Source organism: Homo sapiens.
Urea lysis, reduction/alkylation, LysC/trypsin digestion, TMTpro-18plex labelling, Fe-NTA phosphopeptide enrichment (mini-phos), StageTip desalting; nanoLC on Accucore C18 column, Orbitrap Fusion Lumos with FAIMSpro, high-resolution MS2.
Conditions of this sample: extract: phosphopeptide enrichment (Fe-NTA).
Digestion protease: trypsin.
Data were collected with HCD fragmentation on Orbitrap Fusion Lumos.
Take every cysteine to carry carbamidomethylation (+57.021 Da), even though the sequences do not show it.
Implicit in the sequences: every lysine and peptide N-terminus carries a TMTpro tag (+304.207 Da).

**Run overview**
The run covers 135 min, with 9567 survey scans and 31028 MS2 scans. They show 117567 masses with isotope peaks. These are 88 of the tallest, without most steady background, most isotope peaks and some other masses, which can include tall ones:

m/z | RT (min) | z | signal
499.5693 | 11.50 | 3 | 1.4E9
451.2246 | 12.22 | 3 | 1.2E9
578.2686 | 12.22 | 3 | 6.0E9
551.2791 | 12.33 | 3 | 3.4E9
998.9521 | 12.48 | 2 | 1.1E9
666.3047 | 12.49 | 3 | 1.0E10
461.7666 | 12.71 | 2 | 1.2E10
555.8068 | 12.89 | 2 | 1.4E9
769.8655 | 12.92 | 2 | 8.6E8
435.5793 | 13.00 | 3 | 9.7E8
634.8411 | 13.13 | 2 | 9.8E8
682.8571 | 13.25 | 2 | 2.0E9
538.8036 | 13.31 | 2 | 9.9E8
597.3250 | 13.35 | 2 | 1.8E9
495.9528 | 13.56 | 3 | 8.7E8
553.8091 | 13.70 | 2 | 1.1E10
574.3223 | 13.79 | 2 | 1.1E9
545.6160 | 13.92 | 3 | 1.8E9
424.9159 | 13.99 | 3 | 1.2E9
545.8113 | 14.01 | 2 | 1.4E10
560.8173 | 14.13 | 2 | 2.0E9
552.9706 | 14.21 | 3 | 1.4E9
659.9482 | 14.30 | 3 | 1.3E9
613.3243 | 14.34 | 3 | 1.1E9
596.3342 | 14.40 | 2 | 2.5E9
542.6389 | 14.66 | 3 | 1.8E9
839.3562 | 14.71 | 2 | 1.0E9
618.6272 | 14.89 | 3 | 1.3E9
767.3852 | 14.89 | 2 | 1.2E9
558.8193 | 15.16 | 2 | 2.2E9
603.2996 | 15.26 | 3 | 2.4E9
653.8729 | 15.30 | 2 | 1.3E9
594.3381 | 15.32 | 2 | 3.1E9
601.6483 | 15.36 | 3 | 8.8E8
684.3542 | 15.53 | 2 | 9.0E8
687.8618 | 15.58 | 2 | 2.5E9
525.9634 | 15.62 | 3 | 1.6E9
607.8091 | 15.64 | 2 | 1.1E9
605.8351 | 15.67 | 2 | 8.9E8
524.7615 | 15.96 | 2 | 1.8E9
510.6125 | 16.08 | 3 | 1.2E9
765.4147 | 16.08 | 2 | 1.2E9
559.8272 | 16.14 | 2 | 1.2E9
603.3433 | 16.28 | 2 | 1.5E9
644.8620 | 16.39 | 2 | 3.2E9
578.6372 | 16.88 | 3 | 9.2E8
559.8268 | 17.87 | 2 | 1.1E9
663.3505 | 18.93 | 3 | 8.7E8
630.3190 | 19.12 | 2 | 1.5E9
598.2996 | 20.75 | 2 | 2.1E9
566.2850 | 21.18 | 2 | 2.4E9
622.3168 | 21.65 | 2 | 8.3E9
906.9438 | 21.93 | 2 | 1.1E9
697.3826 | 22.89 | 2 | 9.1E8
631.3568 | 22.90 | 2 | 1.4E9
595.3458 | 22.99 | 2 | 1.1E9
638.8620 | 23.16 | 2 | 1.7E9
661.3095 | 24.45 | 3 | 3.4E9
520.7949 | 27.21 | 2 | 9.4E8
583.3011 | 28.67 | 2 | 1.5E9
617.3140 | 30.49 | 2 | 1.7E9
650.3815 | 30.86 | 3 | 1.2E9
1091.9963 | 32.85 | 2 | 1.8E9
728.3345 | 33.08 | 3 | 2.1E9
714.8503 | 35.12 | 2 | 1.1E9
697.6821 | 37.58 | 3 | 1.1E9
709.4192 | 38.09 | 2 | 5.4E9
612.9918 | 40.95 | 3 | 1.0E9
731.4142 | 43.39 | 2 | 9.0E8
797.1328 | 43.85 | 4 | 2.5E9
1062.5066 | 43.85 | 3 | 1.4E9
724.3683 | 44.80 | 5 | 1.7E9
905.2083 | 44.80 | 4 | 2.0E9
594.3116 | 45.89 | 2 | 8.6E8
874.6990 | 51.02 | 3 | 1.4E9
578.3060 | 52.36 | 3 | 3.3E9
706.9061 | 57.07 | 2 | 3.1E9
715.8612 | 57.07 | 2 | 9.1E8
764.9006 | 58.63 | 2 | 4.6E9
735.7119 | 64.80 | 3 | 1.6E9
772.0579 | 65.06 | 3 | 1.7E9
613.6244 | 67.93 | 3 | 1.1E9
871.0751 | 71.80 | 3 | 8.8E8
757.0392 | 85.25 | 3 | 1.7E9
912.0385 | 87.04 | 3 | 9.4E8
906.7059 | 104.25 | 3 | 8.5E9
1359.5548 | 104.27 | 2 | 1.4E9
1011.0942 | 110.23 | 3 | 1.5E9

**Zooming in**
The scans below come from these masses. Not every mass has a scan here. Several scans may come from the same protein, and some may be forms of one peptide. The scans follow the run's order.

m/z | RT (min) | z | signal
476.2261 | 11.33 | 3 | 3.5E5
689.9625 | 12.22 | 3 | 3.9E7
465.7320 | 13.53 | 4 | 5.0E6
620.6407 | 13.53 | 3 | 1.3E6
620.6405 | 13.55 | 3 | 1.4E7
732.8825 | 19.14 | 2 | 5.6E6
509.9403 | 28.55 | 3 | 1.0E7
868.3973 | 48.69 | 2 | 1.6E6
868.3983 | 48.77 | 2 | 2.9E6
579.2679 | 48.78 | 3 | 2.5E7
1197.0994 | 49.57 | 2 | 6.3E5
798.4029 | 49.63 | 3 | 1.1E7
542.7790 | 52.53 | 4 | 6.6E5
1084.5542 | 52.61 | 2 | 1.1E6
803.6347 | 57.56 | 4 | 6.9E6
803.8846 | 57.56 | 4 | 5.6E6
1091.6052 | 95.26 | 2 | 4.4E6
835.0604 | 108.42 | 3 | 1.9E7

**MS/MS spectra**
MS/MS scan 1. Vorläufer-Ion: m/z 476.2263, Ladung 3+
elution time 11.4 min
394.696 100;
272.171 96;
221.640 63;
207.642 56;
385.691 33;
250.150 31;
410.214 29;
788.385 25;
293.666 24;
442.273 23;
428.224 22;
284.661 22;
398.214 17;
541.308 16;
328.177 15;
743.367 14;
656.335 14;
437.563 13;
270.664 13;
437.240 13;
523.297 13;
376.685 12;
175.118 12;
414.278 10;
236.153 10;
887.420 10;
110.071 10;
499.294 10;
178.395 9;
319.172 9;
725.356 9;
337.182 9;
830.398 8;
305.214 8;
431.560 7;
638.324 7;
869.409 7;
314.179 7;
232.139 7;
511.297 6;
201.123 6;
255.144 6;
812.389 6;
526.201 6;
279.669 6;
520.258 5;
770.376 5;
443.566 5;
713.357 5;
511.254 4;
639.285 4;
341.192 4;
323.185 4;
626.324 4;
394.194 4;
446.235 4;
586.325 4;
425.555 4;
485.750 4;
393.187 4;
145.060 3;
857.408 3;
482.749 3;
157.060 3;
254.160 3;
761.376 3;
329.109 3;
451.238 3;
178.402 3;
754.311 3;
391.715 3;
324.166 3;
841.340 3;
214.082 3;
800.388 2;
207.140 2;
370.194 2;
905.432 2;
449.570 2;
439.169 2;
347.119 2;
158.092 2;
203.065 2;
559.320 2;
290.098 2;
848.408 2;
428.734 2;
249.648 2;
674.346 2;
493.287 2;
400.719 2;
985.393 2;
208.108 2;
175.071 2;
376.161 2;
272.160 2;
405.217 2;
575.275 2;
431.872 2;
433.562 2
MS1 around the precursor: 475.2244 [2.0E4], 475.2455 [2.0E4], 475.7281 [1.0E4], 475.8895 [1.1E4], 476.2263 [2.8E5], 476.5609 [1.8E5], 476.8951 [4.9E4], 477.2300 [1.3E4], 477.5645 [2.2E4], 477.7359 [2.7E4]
What each peak is: {"110.071": "immonium H", "145.060": "internal GS", "157.060": "internal SS-18", "158.092": "y1-17", "175.071": "internal SS", "175.118": "y1", "201.123": "internal IS", "203.065": "internal SD", "221.640": "b1(2+)", "250.150": "b2(2+)", "254.160": "y2-18", "255.144": "y2-17", "272.171": "y2", "284.661": "b3-18(2+)", "290.098": "internal SSD", "293.666": "b3(2+)", "305.214": "whole tag", "328.177": "b4-18(2+)", "337.182": "b4(2+)", "341.192": "y3-98", "347.119": "internal GSSD", "385.691": "b5-18(2+)", "394.696": "b5(2+)", "414.278": "a1", "428.224": "y4-98", "439.169": "y3", "442.273": "b1", "443.566": "p-98(3+)", "451.238": "b6(2+)", "485.750": "b7-18(2+)", "499.294": "b2", "526.201": "y4", "541.308": "y5-98", "586.325": "b3", "639.285": "y5", "656.335": "y6-98", "743.367": "y7-98", "754.311": "y6", "770.376": "b5-18", "788.385": "b5", "830.398": "y8-98", "841.340": "y7", "887.420": "y9-98", "985.393": "y9"}
First choice: HGSSDISS(+79.97)PR (very high)

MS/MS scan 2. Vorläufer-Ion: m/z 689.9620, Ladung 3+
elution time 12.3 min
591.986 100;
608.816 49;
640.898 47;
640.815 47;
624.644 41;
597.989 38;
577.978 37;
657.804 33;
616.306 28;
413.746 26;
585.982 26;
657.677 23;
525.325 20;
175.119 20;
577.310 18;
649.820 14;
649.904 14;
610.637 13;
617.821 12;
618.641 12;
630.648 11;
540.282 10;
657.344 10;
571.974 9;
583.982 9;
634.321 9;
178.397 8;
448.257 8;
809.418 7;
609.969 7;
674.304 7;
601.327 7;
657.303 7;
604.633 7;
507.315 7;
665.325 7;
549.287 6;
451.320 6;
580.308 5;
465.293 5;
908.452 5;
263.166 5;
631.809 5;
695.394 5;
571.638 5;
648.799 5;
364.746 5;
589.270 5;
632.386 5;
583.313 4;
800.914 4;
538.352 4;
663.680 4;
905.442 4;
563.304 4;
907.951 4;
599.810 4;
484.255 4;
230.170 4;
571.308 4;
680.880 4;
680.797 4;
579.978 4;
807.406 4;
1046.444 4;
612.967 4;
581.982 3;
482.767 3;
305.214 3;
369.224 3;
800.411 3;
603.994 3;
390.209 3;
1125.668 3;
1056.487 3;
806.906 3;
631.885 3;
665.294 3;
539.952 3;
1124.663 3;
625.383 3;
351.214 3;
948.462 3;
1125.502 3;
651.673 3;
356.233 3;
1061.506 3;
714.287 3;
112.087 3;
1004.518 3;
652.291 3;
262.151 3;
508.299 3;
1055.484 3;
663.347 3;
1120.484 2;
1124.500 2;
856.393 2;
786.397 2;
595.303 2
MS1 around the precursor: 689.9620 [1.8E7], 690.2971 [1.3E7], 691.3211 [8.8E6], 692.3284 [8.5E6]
What each peak is: {"112.087": "immonium R-17", "175.119": "y1", "263.166": "y4(2+)", "305.214": "whole tag", "356.233": "b3(2+)", "413.746": "b4(2+)", "448.257": "b5-98(2+)", "507.315": "y4-18", "508.299": "y4-17", "525.325": "y4", "589.270": "b7-98(2+)", "657.303": "p-98(3+)", "695.394": "y6-98"}
First choice: IRHDS(+79.97)S(+79.97)DTS(+79.97)PPRR (moderate); or IRHDS(+79.97)S(+79.97)DT(+79.97)SPPRR (very low)
The doubt is over which residue is modified.

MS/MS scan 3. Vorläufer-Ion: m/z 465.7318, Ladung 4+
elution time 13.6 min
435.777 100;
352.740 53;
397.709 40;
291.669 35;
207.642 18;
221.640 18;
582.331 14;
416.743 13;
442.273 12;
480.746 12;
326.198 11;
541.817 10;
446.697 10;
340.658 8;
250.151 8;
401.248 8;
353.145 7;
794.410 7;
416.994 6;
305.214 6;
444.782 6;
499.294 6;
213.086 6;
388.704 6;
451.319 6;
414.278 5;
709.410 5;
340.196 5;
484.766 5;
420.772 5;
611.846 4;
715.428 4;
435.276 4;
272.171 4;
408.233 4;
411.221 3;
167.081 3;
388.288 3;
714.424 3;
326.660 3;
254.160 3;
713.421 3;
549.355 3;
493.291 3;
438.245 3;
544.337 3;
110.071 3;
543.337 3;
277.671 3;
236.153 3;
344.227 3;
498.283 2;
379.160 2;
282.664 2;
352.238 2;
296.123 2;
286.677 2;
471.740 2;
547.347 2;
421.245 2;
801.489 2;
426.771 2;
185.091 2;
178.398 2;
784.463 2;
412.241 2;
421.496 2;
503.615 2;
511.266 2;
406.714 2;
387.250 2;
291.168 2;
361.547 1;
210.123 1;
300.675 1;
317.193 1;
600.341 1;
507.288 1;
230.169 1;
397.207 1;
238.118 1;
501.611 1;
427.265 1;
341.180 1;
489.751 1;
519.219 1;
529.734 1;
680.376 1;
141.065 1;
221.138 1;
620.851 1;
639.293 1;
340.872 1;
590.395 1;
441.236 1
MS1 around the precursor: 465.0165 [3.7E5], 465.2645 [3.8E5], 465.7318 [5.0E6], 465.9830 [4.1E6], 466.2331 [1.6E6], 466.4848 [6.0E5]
What each peak is: {"110.071": "immonium H", "185.091": "internal PD-28", "213.086": "internal PD", "221.640": "b1(2+)", "250.151": "b2(2+)", "254.160": "internal PR", "291.669": "b3-98(2+)", "305.214": "whole tag", "340.196": "b4-98(2+)", "340.658": "b3(2+)", "344.227": "y3-17(2+)", "352.740": "y3(2+)", "387.250": "y4-98(2+)", "397.709": "b5-98(2+)", "414.278": "a1", "435.777": "y5-98(2+)", "441.236": "p-98(4+)", "442.273": "b1", "446.697": "b5(2+)", "451.319": "y1", "484.766": "y5(2+)", "493.291": "y6-98(2+)", "499.294": "b2", "529.734": "b7-98(2+)", "541.817": "y7-98(2+)", "582.331": "b3-98", "590.395": "y2-17", "794.410": "b5-98"}
First choice: HGT(+79.97)PDPS(+79.97)PRK (very high)

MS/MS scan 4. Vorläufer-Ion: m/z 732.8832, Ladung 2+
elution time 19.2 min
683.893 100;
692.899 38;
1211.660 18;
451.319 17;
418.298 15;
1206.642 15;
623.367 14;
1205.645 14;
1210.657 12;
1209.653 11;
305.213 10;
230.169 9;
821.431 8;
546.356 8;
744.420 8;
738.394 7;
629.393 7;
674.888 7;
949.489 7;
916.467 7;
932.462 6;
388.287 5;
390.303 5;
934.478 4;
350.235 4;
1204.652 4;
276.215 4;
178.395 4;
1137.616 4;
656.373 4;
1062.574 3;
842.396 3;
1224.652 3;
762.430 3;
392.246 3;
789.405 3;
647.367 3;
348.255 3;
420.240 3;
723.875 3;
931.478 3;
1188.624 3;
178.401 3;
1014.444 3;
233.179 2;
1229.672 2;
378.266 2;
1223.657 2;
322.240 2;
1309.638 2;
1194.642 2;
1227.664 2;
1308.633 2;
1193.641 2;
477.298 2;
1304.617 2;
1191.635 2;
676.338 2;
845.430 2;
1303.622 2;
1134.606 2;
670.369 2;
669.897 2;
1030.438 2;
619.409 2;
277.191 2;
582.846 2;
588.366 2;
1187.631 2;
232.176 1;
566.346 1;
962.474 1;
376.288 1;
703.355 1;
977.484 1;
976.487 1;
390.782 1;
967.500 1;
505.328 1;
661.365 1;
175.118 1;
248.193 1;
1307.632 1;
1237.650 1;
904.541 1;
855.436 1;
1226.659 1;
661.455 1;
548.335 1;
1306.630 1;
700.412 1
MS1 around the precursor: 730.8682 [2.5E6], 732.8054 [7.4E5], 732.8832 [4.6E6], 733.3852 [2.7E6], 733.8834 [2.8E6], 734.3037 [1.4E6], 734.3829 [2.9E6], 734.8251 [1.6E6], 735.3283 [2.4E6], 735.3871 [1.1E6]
What each peak is: {"305.213": "whole tag", "390.303": "a1", "418.298": "b1", "451.319": "y1", "546.356": "b2", "548.335": "y2-18", "566.346": "y2", "623.367": "y3", "629.393": "b3-98", "683.893": "p-98(2+)", "723.875": "p-18(2+)", "738.394": "y4", "744.420": "b4-98", "821.431": "y5-98", "842.396": "b4", "916.467": "b6-98", "949.489": "y6-98", "1014.444": "b6", "1030.438": "y6-17"}
First choice: IQT(+79.97)DGDK (very high)

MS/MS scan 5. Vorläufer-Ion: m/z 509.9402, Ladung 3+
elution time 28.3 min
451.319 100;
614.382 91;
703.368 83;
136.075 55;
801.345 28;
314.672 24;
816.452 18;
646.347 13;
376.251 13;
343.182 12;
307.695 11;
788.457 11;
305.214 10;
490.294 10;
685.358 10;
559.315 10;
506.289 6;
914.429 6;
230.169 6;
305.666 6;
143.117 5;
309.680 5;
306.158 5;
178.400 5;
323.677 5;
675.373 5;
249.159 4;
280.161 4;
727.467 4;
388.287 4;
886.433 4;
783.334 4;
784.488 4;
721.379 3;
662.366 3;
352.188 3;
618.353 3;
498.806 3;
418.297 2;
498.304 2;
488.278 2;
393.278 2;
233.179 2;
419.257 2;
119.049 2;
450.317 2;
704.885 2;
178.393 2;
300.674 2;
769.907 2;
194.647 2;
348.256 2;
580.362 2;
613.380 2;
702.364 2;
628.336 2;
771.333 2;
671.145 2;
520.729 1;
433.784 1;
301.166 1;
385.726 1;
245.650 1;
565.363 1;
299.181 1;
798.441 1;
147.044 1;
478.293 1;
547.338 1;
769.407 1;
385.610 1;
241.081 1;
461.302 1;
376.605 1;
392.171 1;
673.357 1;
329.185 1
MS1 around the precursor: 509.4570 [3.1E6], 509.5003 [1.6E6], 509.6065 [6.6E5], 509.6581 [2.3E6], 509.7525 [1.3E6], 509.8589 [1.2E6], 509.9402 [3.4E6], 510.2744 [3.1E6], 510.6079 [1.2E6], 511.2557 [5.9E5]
What each peak is: {"136.075": "immonium Y", "299.181": "y2-17(2+)", "305.214": "whole tag", "307.695": "y2(2+)", "348.256": "a1", "376.251": "b1", "451.319": "y1", "490.294": "b2", "559.315": "b3-98", "614.382": "y2", "646.347": "b4-98", "703.368": "b5-98", "727.467": "y3", "783.334": "b5-18", "784.488": "y4", "801.345": "b5", "816.452": "b6-98", "886.433": "a6", "914.429": "b6"}
First choice: ANS(+79.97)SGLYK (very high)

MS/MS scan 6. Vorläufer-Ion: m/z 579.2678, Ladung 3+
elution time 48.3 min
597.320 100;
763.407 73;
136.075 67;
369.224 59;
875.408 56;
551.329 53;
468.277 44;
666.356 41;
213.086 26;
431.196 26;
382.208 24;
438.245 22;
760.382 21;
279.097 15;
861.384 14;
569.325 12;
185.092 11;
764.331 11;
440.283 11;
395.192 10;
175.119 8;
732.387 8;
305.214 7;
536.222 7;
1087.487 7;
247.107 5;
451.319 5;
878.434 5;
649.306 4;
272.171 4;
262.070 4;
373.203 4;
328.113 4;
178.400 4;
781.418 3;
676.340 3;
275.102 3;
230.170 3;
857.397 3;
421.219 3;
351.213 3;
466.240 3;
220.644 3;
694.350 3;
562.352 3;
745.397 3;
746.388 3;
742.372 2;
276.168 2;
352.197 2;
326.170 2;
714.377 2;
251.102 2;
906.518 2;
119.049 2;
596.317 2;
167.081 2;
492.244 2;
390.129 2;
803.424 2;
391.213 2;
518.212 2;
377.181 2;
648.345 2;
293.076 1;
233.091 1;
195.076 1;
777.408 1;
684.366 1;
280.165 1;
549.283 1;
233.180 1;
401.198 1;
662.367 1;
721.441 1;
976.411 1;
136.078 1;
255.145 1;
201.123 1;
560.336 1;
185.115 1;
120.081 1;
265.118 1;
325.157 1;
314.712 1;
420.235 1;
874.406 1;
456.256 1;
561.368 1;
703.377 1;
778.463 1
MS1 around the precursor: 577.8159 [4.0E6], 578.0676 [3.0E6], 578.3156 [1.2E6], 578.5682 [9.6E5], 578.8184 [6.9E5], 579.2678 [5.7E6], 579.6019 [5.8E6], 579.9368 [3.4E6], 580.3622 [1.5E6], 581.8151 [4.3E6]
What each peak is: {"136.075": "immonium Y", "175.119": "y1", "185.092": "internal DP-28", "185.115": "y3(2+)", "213.086": "internal DP", "251.102": "internal YD-28", "255.145": "y2-17", "272.171": "y2", "276.168": "y5-98(2+)", "279.097": "internal YD", "305.214": "whole tag", "325.157": "y5(2+)", "326.170": "internal PDI", "328.113": "internal DPD", "351.213": "y3-18", "352.197": "y3-17", "369.224": "y3", "382.208": "y7-98(2+)", "431.196": "y7(2+)", "438.245": "y4-98", "440.283": "a1", "468.277": "b1", "518.212": "y4-18", "536.222": "y4", "551.329": "y5-98", "569.325": "a2", "597.320": "b2", "649.306": "y5", "666.356": "y6-98", "732.387": "a3", "742.372": "b3-18", "760.382": "b3", "763.407": "y7-98", "764.331": "y6", "857.397": "b4-18", "861.384": "y7", "875.408": "b4", "878.434": "y8-98", "976.411": "y8", "1087.487": "b6"}
First choice: YEYDPDIS(+79.97)PPR (very high)

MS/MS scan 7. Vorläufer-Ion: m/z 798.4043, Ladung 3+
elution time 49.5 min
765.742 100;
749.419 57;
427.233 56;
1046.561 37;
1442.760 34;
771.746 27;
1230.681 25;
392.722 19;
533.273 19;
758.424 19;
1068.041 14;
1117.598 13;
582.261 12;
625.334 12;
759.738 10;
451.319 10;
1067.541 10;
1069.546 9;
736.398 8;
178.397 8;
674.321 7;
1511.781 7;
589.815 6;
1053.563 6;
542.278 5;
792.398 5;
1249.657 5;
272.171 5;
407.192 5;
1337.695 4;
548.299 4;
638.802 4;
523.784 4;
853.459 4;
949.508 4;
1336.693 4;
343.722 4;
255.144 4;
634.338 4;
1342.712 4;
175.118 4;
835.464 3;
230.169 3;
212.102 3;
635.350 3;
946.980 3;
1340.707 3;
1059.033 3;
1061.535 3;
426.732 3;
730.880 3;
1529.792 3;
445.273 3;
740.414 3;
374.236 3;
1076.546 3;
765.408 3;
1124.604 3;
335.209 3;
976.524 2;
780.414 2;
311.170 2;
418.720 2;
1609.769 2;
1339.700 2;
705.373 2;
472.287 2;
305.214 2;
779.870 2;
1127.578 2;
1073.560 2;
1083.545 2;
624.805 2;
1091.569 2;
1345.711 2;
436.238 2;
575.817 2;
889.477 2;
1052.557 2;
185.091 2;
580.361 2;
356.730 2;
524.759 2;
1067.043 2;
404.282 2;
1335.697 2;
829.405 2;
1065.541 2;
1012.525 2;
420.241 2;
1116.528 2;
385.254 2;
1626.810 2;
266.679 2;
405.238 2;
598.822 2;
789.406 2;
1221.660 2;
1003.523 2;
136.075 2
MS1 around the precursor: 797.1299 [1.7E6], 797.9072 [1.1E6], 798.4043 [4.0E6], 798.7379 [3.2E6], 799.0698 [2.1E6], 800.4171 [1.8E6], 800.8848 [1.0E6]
What each peak is: {"136.075": "immonium Y", "175.118": "y1", "212.102": "internal PN", "255.144": "y2-17", "266.679": "b2(2+)", "272.171": "y2", "305.214": "whole tag", "311.170": "internal PNV", "335.209": "b3(2+)", "385.254": "y3", "392.722": "b4(2+)", "427.233": "b5-98(2+)", "472.287": "y4", "523.784": "y9(2+)", "533.273": "b7-98(2+)", "582.261": "b7(2+)", "589.815": "b8-98(2+)", "625.334": "b9-98(2+)", "635.350": "y5", "638.802": "b8(2+)", "674.321": "b9(2+)", "730.880": "b11-98(2+)", "736.398": "y6", "765.742": "p-98(3+)", "779.870": "b11(2+)", "780.414": "b12-98(2+)", "792.398": "p-18(3+)", "829.405": "b12(2+)", "835.464": "y7", "853.459": "b5-98", "949.508": "y8", "1012.525": "b16-98(2+)", "1046.561": "y9", "1065.541": "b7-98", "1117.598": "y10", "1230.681": "y11", "1249.657": "b9-98", "1345.711": "y12", "1442.760": "y13", "1511.781": "y14-98", "1609.769": "y14", "1626.810": "y15-98"}
First choice: ARHDS(+79.97)PDLAPNVTYSLPR (very high)

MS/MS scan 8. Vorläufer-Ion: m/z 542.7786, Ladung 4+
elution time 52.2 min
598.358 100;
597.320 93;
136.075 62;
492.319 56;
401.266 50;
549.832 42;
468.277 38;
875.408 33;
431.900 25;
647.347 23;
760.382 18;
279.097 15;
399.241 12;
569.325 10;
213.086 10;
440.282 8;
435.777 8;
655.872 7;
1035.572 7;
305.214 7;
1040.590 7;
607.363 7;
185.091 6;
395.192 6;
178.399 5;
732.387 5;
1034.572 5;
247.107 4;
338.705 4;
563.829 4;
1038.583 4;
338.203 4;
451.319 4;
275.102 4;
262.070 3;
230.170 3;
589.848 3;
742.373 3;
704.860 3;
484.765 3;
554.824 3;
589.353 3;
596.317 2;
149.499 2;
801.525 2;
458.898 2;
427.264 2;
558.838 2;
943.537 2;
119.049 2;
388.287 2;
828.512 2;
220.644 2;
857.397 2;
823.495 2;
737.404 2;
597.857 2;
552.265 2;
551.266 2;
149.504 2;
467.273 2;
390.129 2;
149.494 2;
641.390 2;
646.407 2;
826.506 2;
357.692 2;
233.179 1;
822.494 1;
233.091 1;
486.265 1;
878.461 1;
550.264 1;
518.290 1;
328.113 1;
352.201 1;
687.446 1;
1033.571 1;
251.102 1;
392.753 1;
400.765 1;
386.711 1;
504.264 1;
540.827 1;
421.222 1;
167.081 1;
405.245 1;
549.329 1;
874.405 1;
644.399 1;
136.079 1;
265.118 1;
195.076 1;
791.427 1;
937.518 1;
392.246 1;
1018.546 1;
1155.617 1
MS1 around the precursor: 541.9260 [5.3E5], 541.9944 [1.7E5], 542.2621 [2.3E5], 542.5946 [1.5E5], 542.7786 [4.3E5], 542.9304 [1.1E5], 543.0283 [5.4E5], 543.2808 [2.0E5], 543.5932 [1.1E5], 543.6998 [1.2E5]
Relative to scan 6, the neutral mass is about 432.30 Da heavier. Recurring here: scan 6's b1, b2, b3 and b4. Moved by the same mass, divided by the ion's charge: that scan's y3 to 801.525 (y4 here), y3(2+) to 401.266 (y4(2+) here), y7(2+) to 647.347 (y8(2+) here).
What each peak is: {"136.075": "immonium Y", "185.091": "internal DP-28", "213.086": "internal DP", "251.102": "internal YD-28", "279.097": "internal YD", "305.214": "whole tag", "328.113": "internal DPD", "392.753": "y4-17(2+)", "401.266": "y4(2+)", "431.900": "y8(3+)", "435.777": "y5-98(2+)", "440.282": "a1", "451.319": "y1", "468.277": "b1", "484.765": "y5(2+)", "492.319": "y6-98(2+)", "549.832": "y7-98(2+)", "569.325": "a2", "597.320": "b2", "598.358": "y8-98(2+)", "647.347": "y8(2+)", "655.872": "y9-98(2+)", "687.446": "y3-17", "704.860": "y9(2+)", "732.387": "a3", "737.404": "y10-98(2+)", "742.373": "b3-18", "760.382": "b3", "801.525": "y4", "857.397": "b4-18", "875.408": "b4"}
First choice: YEYDPDIS(+79.97)PPRK (very high)

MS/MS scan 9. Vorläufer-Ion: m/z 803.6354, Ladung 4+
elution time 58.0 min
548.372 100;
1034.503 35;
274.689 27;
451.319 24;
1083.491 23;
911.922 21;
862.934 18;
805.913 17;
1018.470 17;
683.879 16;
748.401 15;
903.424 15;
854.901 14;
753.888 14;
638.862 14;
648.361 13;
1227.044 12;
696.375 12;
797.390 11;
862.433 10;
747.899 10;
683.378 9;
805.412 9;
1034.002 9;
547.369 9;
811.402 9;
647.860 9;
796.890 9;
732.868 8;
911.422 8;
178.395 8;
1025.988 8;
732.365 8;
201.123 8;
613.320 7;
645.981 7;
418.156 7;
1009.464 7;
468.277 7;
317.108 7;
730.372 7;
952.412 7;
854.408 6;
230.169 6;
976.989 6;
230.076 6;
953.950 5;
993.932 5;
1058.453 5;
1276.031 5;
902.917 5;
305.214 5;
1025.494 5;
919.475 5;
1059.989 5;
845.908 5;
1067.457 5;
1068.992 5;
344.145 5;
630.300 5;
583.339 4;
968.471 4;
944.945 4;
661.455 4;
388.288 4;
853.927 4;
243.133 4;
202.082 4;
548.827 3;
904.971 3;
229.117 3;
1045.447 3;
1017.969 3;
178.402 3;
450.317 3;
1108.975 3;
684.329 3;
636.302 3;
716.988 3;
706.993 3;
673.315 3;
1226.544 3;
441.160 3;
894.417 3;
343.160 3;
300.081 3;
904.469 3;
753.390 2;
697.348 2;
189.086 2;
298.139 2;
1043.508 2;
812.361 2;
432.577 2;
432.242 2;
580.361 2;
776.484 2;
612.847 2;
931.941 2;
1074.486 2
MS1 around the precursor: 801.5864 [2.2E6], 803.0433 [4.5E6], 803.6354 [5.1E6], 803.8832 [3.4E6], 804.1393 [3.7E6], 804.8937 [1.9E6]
What each peak is: {"274.689": "y2(2+)", "305.214": "whole tag", "317.108": "internal SND", "343.160": "internal NDL", "418.156": "internal TSND", "451.319": "y1", "468.277": "b1", "548.372": "y2", "638.862": "b5(2+)", "661.455": "y3", "696.375": "b6(2+)", "730.372": "b3", "753.888": "b7(2+)", "776.484": "y4", "811.402": "b8(2+)", "845.908": "b9-98(2+)", "903.424": "b10-98(2+)", "952.412": "b10(2+)", "953.950": "b11-98(2+)", "993.932": "b11-18(2+)", "1018.470": "b12-98(2+)", "1058.453": "b12-18(2+)", "1067.457": "b12(2+)", "1068.992": "b13-98(2+)", "1108.975": "b13-18(2+)", "1227.044": "b16-98(2+)", "1276.031": "b16(2+)"}
First choice: YFDNKDDDS(+79.97)DTETSNDLPK (very high)

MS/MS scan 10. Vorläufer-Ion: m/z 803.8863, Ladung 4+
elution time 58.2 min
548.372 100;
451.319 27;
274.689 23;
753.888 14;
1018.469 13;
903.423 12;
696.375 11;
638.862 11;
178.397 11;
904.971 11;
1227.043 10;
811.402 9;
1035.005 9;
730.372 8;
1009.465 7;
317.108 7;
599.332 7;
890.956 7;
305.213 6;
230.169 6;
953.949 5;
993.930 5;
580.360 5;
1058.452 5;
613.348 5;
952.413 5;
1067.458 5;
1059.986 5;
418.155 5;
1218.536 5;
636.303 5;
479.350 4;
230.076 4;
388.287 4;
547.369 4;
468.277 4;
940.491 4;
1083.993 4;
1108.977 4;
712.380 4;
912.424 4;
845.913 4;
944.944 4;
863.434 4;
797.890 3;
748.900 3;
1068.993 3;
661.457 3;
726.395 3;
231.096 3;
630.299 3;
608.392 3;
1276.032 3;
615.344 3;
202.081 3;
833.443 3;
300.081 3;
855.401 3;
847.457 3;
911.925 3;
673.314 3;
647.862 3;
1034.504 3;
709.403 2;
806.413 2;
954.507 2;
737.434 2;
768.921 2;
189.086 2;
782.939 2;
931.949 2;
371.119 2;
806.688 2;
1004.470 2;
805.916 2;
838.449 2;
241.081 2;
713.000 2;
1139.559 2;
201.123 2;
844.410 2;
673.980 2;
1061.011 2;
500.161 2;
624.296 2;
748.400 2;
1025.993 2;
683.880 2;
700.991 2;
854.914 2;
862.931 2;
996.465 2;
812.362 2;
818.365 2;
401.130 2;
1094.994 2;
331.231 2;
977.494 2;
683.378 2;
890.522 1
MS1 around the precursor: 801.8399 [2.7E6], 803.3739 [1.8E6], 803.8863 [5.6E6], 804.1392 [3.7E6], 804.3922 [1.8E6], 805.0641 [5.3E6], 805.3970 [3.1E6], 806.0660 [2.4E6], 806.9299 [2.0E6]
What each peak is: {"189.086": "internal TS", "202.081": "internal SN", "230.076": "internal DN", "231.096": "internal TE", "274.689": "y2(2+)", "305.213": "whole tag", "317.108": "internal SND", "331.231": "y3(2+)", "418.155": "internal TSND", "451.319": "y1", "468.277": "b1", "548.372": "y2", "615.344": "b2", "638.862": "b5(2+)", "661.457": "y3", "696.375": "b6(2+)", "730.372": "b3", "753.888": "b7(2+)", "811.402": "b8(2+)", "844.410": "b4", "845.913": "b9-98(2+)", "890.522": "y5", "903.423": "b10-98(2+)", "952.413": "b10(2+)", "953.949": "b11-98(2+)", "993.930": "b11-18(2+)", "1018.469": "b12-98(2+)", "1058.452": "b12-18(2+)", "1067.458": "b12(2+)", "1068.993": "b13-98(2+)", "1108.977": "b13-18(2+)", "1227.043": "b16-98(2+)", "1276.032": "b16(2+)"}
First choice: YFDNKDDDS(+79.97)DTETSNDLPK isolated at M+1 (high)

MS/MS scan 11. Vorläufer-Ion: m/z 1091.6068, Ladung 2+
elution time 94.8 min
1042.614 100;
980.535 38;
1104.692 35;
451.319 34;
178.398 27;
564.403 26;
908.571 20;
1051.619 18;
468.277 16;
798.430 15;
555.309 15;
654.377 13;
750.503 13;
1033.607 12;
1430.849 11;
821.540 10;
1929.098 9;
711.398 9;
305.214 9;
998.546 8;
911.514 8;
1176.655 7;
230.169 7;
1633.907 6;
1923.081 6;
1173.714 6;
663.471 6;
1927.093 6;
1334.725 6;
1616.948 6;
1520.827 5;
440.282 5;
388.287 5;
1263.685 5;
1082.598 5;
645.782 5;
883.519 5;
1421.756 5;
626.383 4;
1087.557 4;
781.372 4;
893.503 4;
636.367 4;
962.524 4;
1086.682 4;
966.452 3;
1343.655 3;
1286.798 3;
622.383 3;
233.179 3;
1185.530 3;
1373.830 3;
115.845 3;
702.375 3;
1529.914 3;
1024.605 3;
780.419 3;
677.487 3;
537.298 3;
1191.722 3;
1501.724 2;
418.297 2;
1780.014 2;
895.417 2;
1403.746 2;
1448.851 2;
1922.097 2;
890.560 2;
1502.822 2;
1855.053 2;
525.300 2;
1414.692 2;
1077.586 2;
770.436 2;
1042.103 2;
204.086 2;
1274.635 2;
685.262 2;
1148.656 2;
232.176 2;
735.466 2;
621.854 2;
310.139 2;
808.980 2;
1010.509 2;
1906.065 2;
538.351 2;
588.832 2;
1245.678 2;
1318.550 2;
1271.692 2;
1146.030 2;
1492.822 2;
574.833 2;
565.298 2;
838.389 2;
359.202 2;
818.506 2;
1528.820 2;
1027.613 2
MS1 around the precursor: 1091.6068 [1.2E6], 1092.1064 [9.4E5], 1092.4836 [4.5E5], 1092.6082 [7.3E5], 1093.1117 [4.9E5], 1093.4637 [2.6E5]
What each peak is: {"305.214": "whole tag", "440.282": "a1", "451.319": "y1", "468.277": "b1", "537.298": "b2-18", "555.309": "b2", "564.403": "y2", "626.383": "a3", "636.367": "b3-18", "654.377": "b3", "663.471": "y3", "711.398": "b4", "750.503": "y4", "770.436": "a5", "780.419": "b5-18", "798.430": "b5", "808.980": "y14-98(2+)", "821.540": "y5", "883.519": "a6", "890.560": "y6-18", "893.503": "b6-18", "908.571": "y6", "911.514": "b6", "980.535": "b7-98", "1042.614": "p-98(2+)", "1077.586": "b8-98", "1082.598": "p-18(2+)", "1086.682": "y8-18", "1104.692": "y8", "1173.714": "y9-98", "1176.655": "b9-98", "1263.685": "b10-98", "1271.692": "y9", "1274.635": "b9", "1286.798": "y10-98", "1334.725": "b11-98", "1343.655": "b10-18", "1373.830": "y11-98", "1414.692": "b11-18", "1421.756": "b12-98", "1430.849": "y12-98", "1501.724": "b12-18", "1520.827": "b13-98", "1528.820": "y12", "1529.914": "y13-98", "1616.948": "y14-98", "1633.907": "b14-98"}
First choice: YSVGSLS(+79.97)PVSASVLK (very high)

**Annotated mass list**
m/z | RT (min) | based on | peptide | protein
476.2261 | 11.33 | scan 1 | HGSSDISS(+79.97)PR | BUD13
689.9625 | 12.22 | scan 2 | IRHDS(+79.97)S(+79.97)DTS(+79.97)PPRR (uncertain) | BUD13, if the peptide is right
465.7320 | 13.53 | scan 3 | HGT(+79.97)PDPS(+79.97)PRK | BUD13
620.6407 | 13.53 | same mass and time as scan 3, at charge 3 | HGT(+79.97)PDPS(+79.97)PRK | BUD13
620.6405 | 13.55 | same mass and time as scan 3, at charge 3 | HGT(+79.97)PDPS(+79.97)PRK | BUD13
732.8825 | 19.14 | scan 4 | IQT(+79.97)DGDK | DBF4
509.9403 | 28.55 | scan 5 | ANS(+79.97)SGLYK | ZNF639
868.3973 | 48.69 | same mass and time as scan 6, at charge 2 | YEYDPDIS(+79.97)PPR | BUD13
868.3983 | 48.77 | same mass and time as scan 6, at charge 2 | YEYDPDIS(+79.97)PPR | BUD13
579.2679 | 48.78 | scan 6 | YEYDPDIS(+79.97)PPR | BUD13
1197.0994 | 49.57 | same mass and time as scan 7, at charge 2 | ARHDS(+79.97)PDLAPNVTYSLPR | BUD13
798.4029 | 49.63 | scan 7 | ARHDS(+79.97)PDLAPNVTYSLPR | BUD13
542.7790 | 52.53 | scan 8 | YEYDPDIS(+79.97)PPRK | BUD13
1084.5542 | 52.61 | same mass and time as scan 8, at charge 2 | YEYDPDIS(+79.97)PPRK | BUD13
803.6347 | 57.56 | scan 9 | YFDNKDDDS(+79.97)DTETSNDLPK | ZNF639
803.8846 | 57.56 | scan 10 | YFDNKDDDS(+79.97)DTETSNDLPK isolated at M+1 | ZNF639
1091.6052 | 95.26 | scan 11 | YSVGSLS(+79.97)PVSASVLK | DBF4
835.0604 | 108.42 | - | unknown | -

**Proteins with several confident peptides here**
- Scans 1, 3, 6, 7 and 8: 5 peptides of BUD13 homolog (BUD13, Q9BRD0). These scans cover residues 133-142, 233-242, 267-284 and 318-329 of its 619 residues. Scan 2 may belong here too.
- Scans 4 and 11: 2 peptides of Protein DBF4 homolog A (DBF4, Q9UBU7). These scans cover residues 271-277 and 353-367 of its 674 residues.
- Scans 5, 9 and 10: 2 peptides of Zinc finger protein 639 (ZNF639, Q9UID6). These scans cover residues 52-70 and 198-205 of its 485 residues.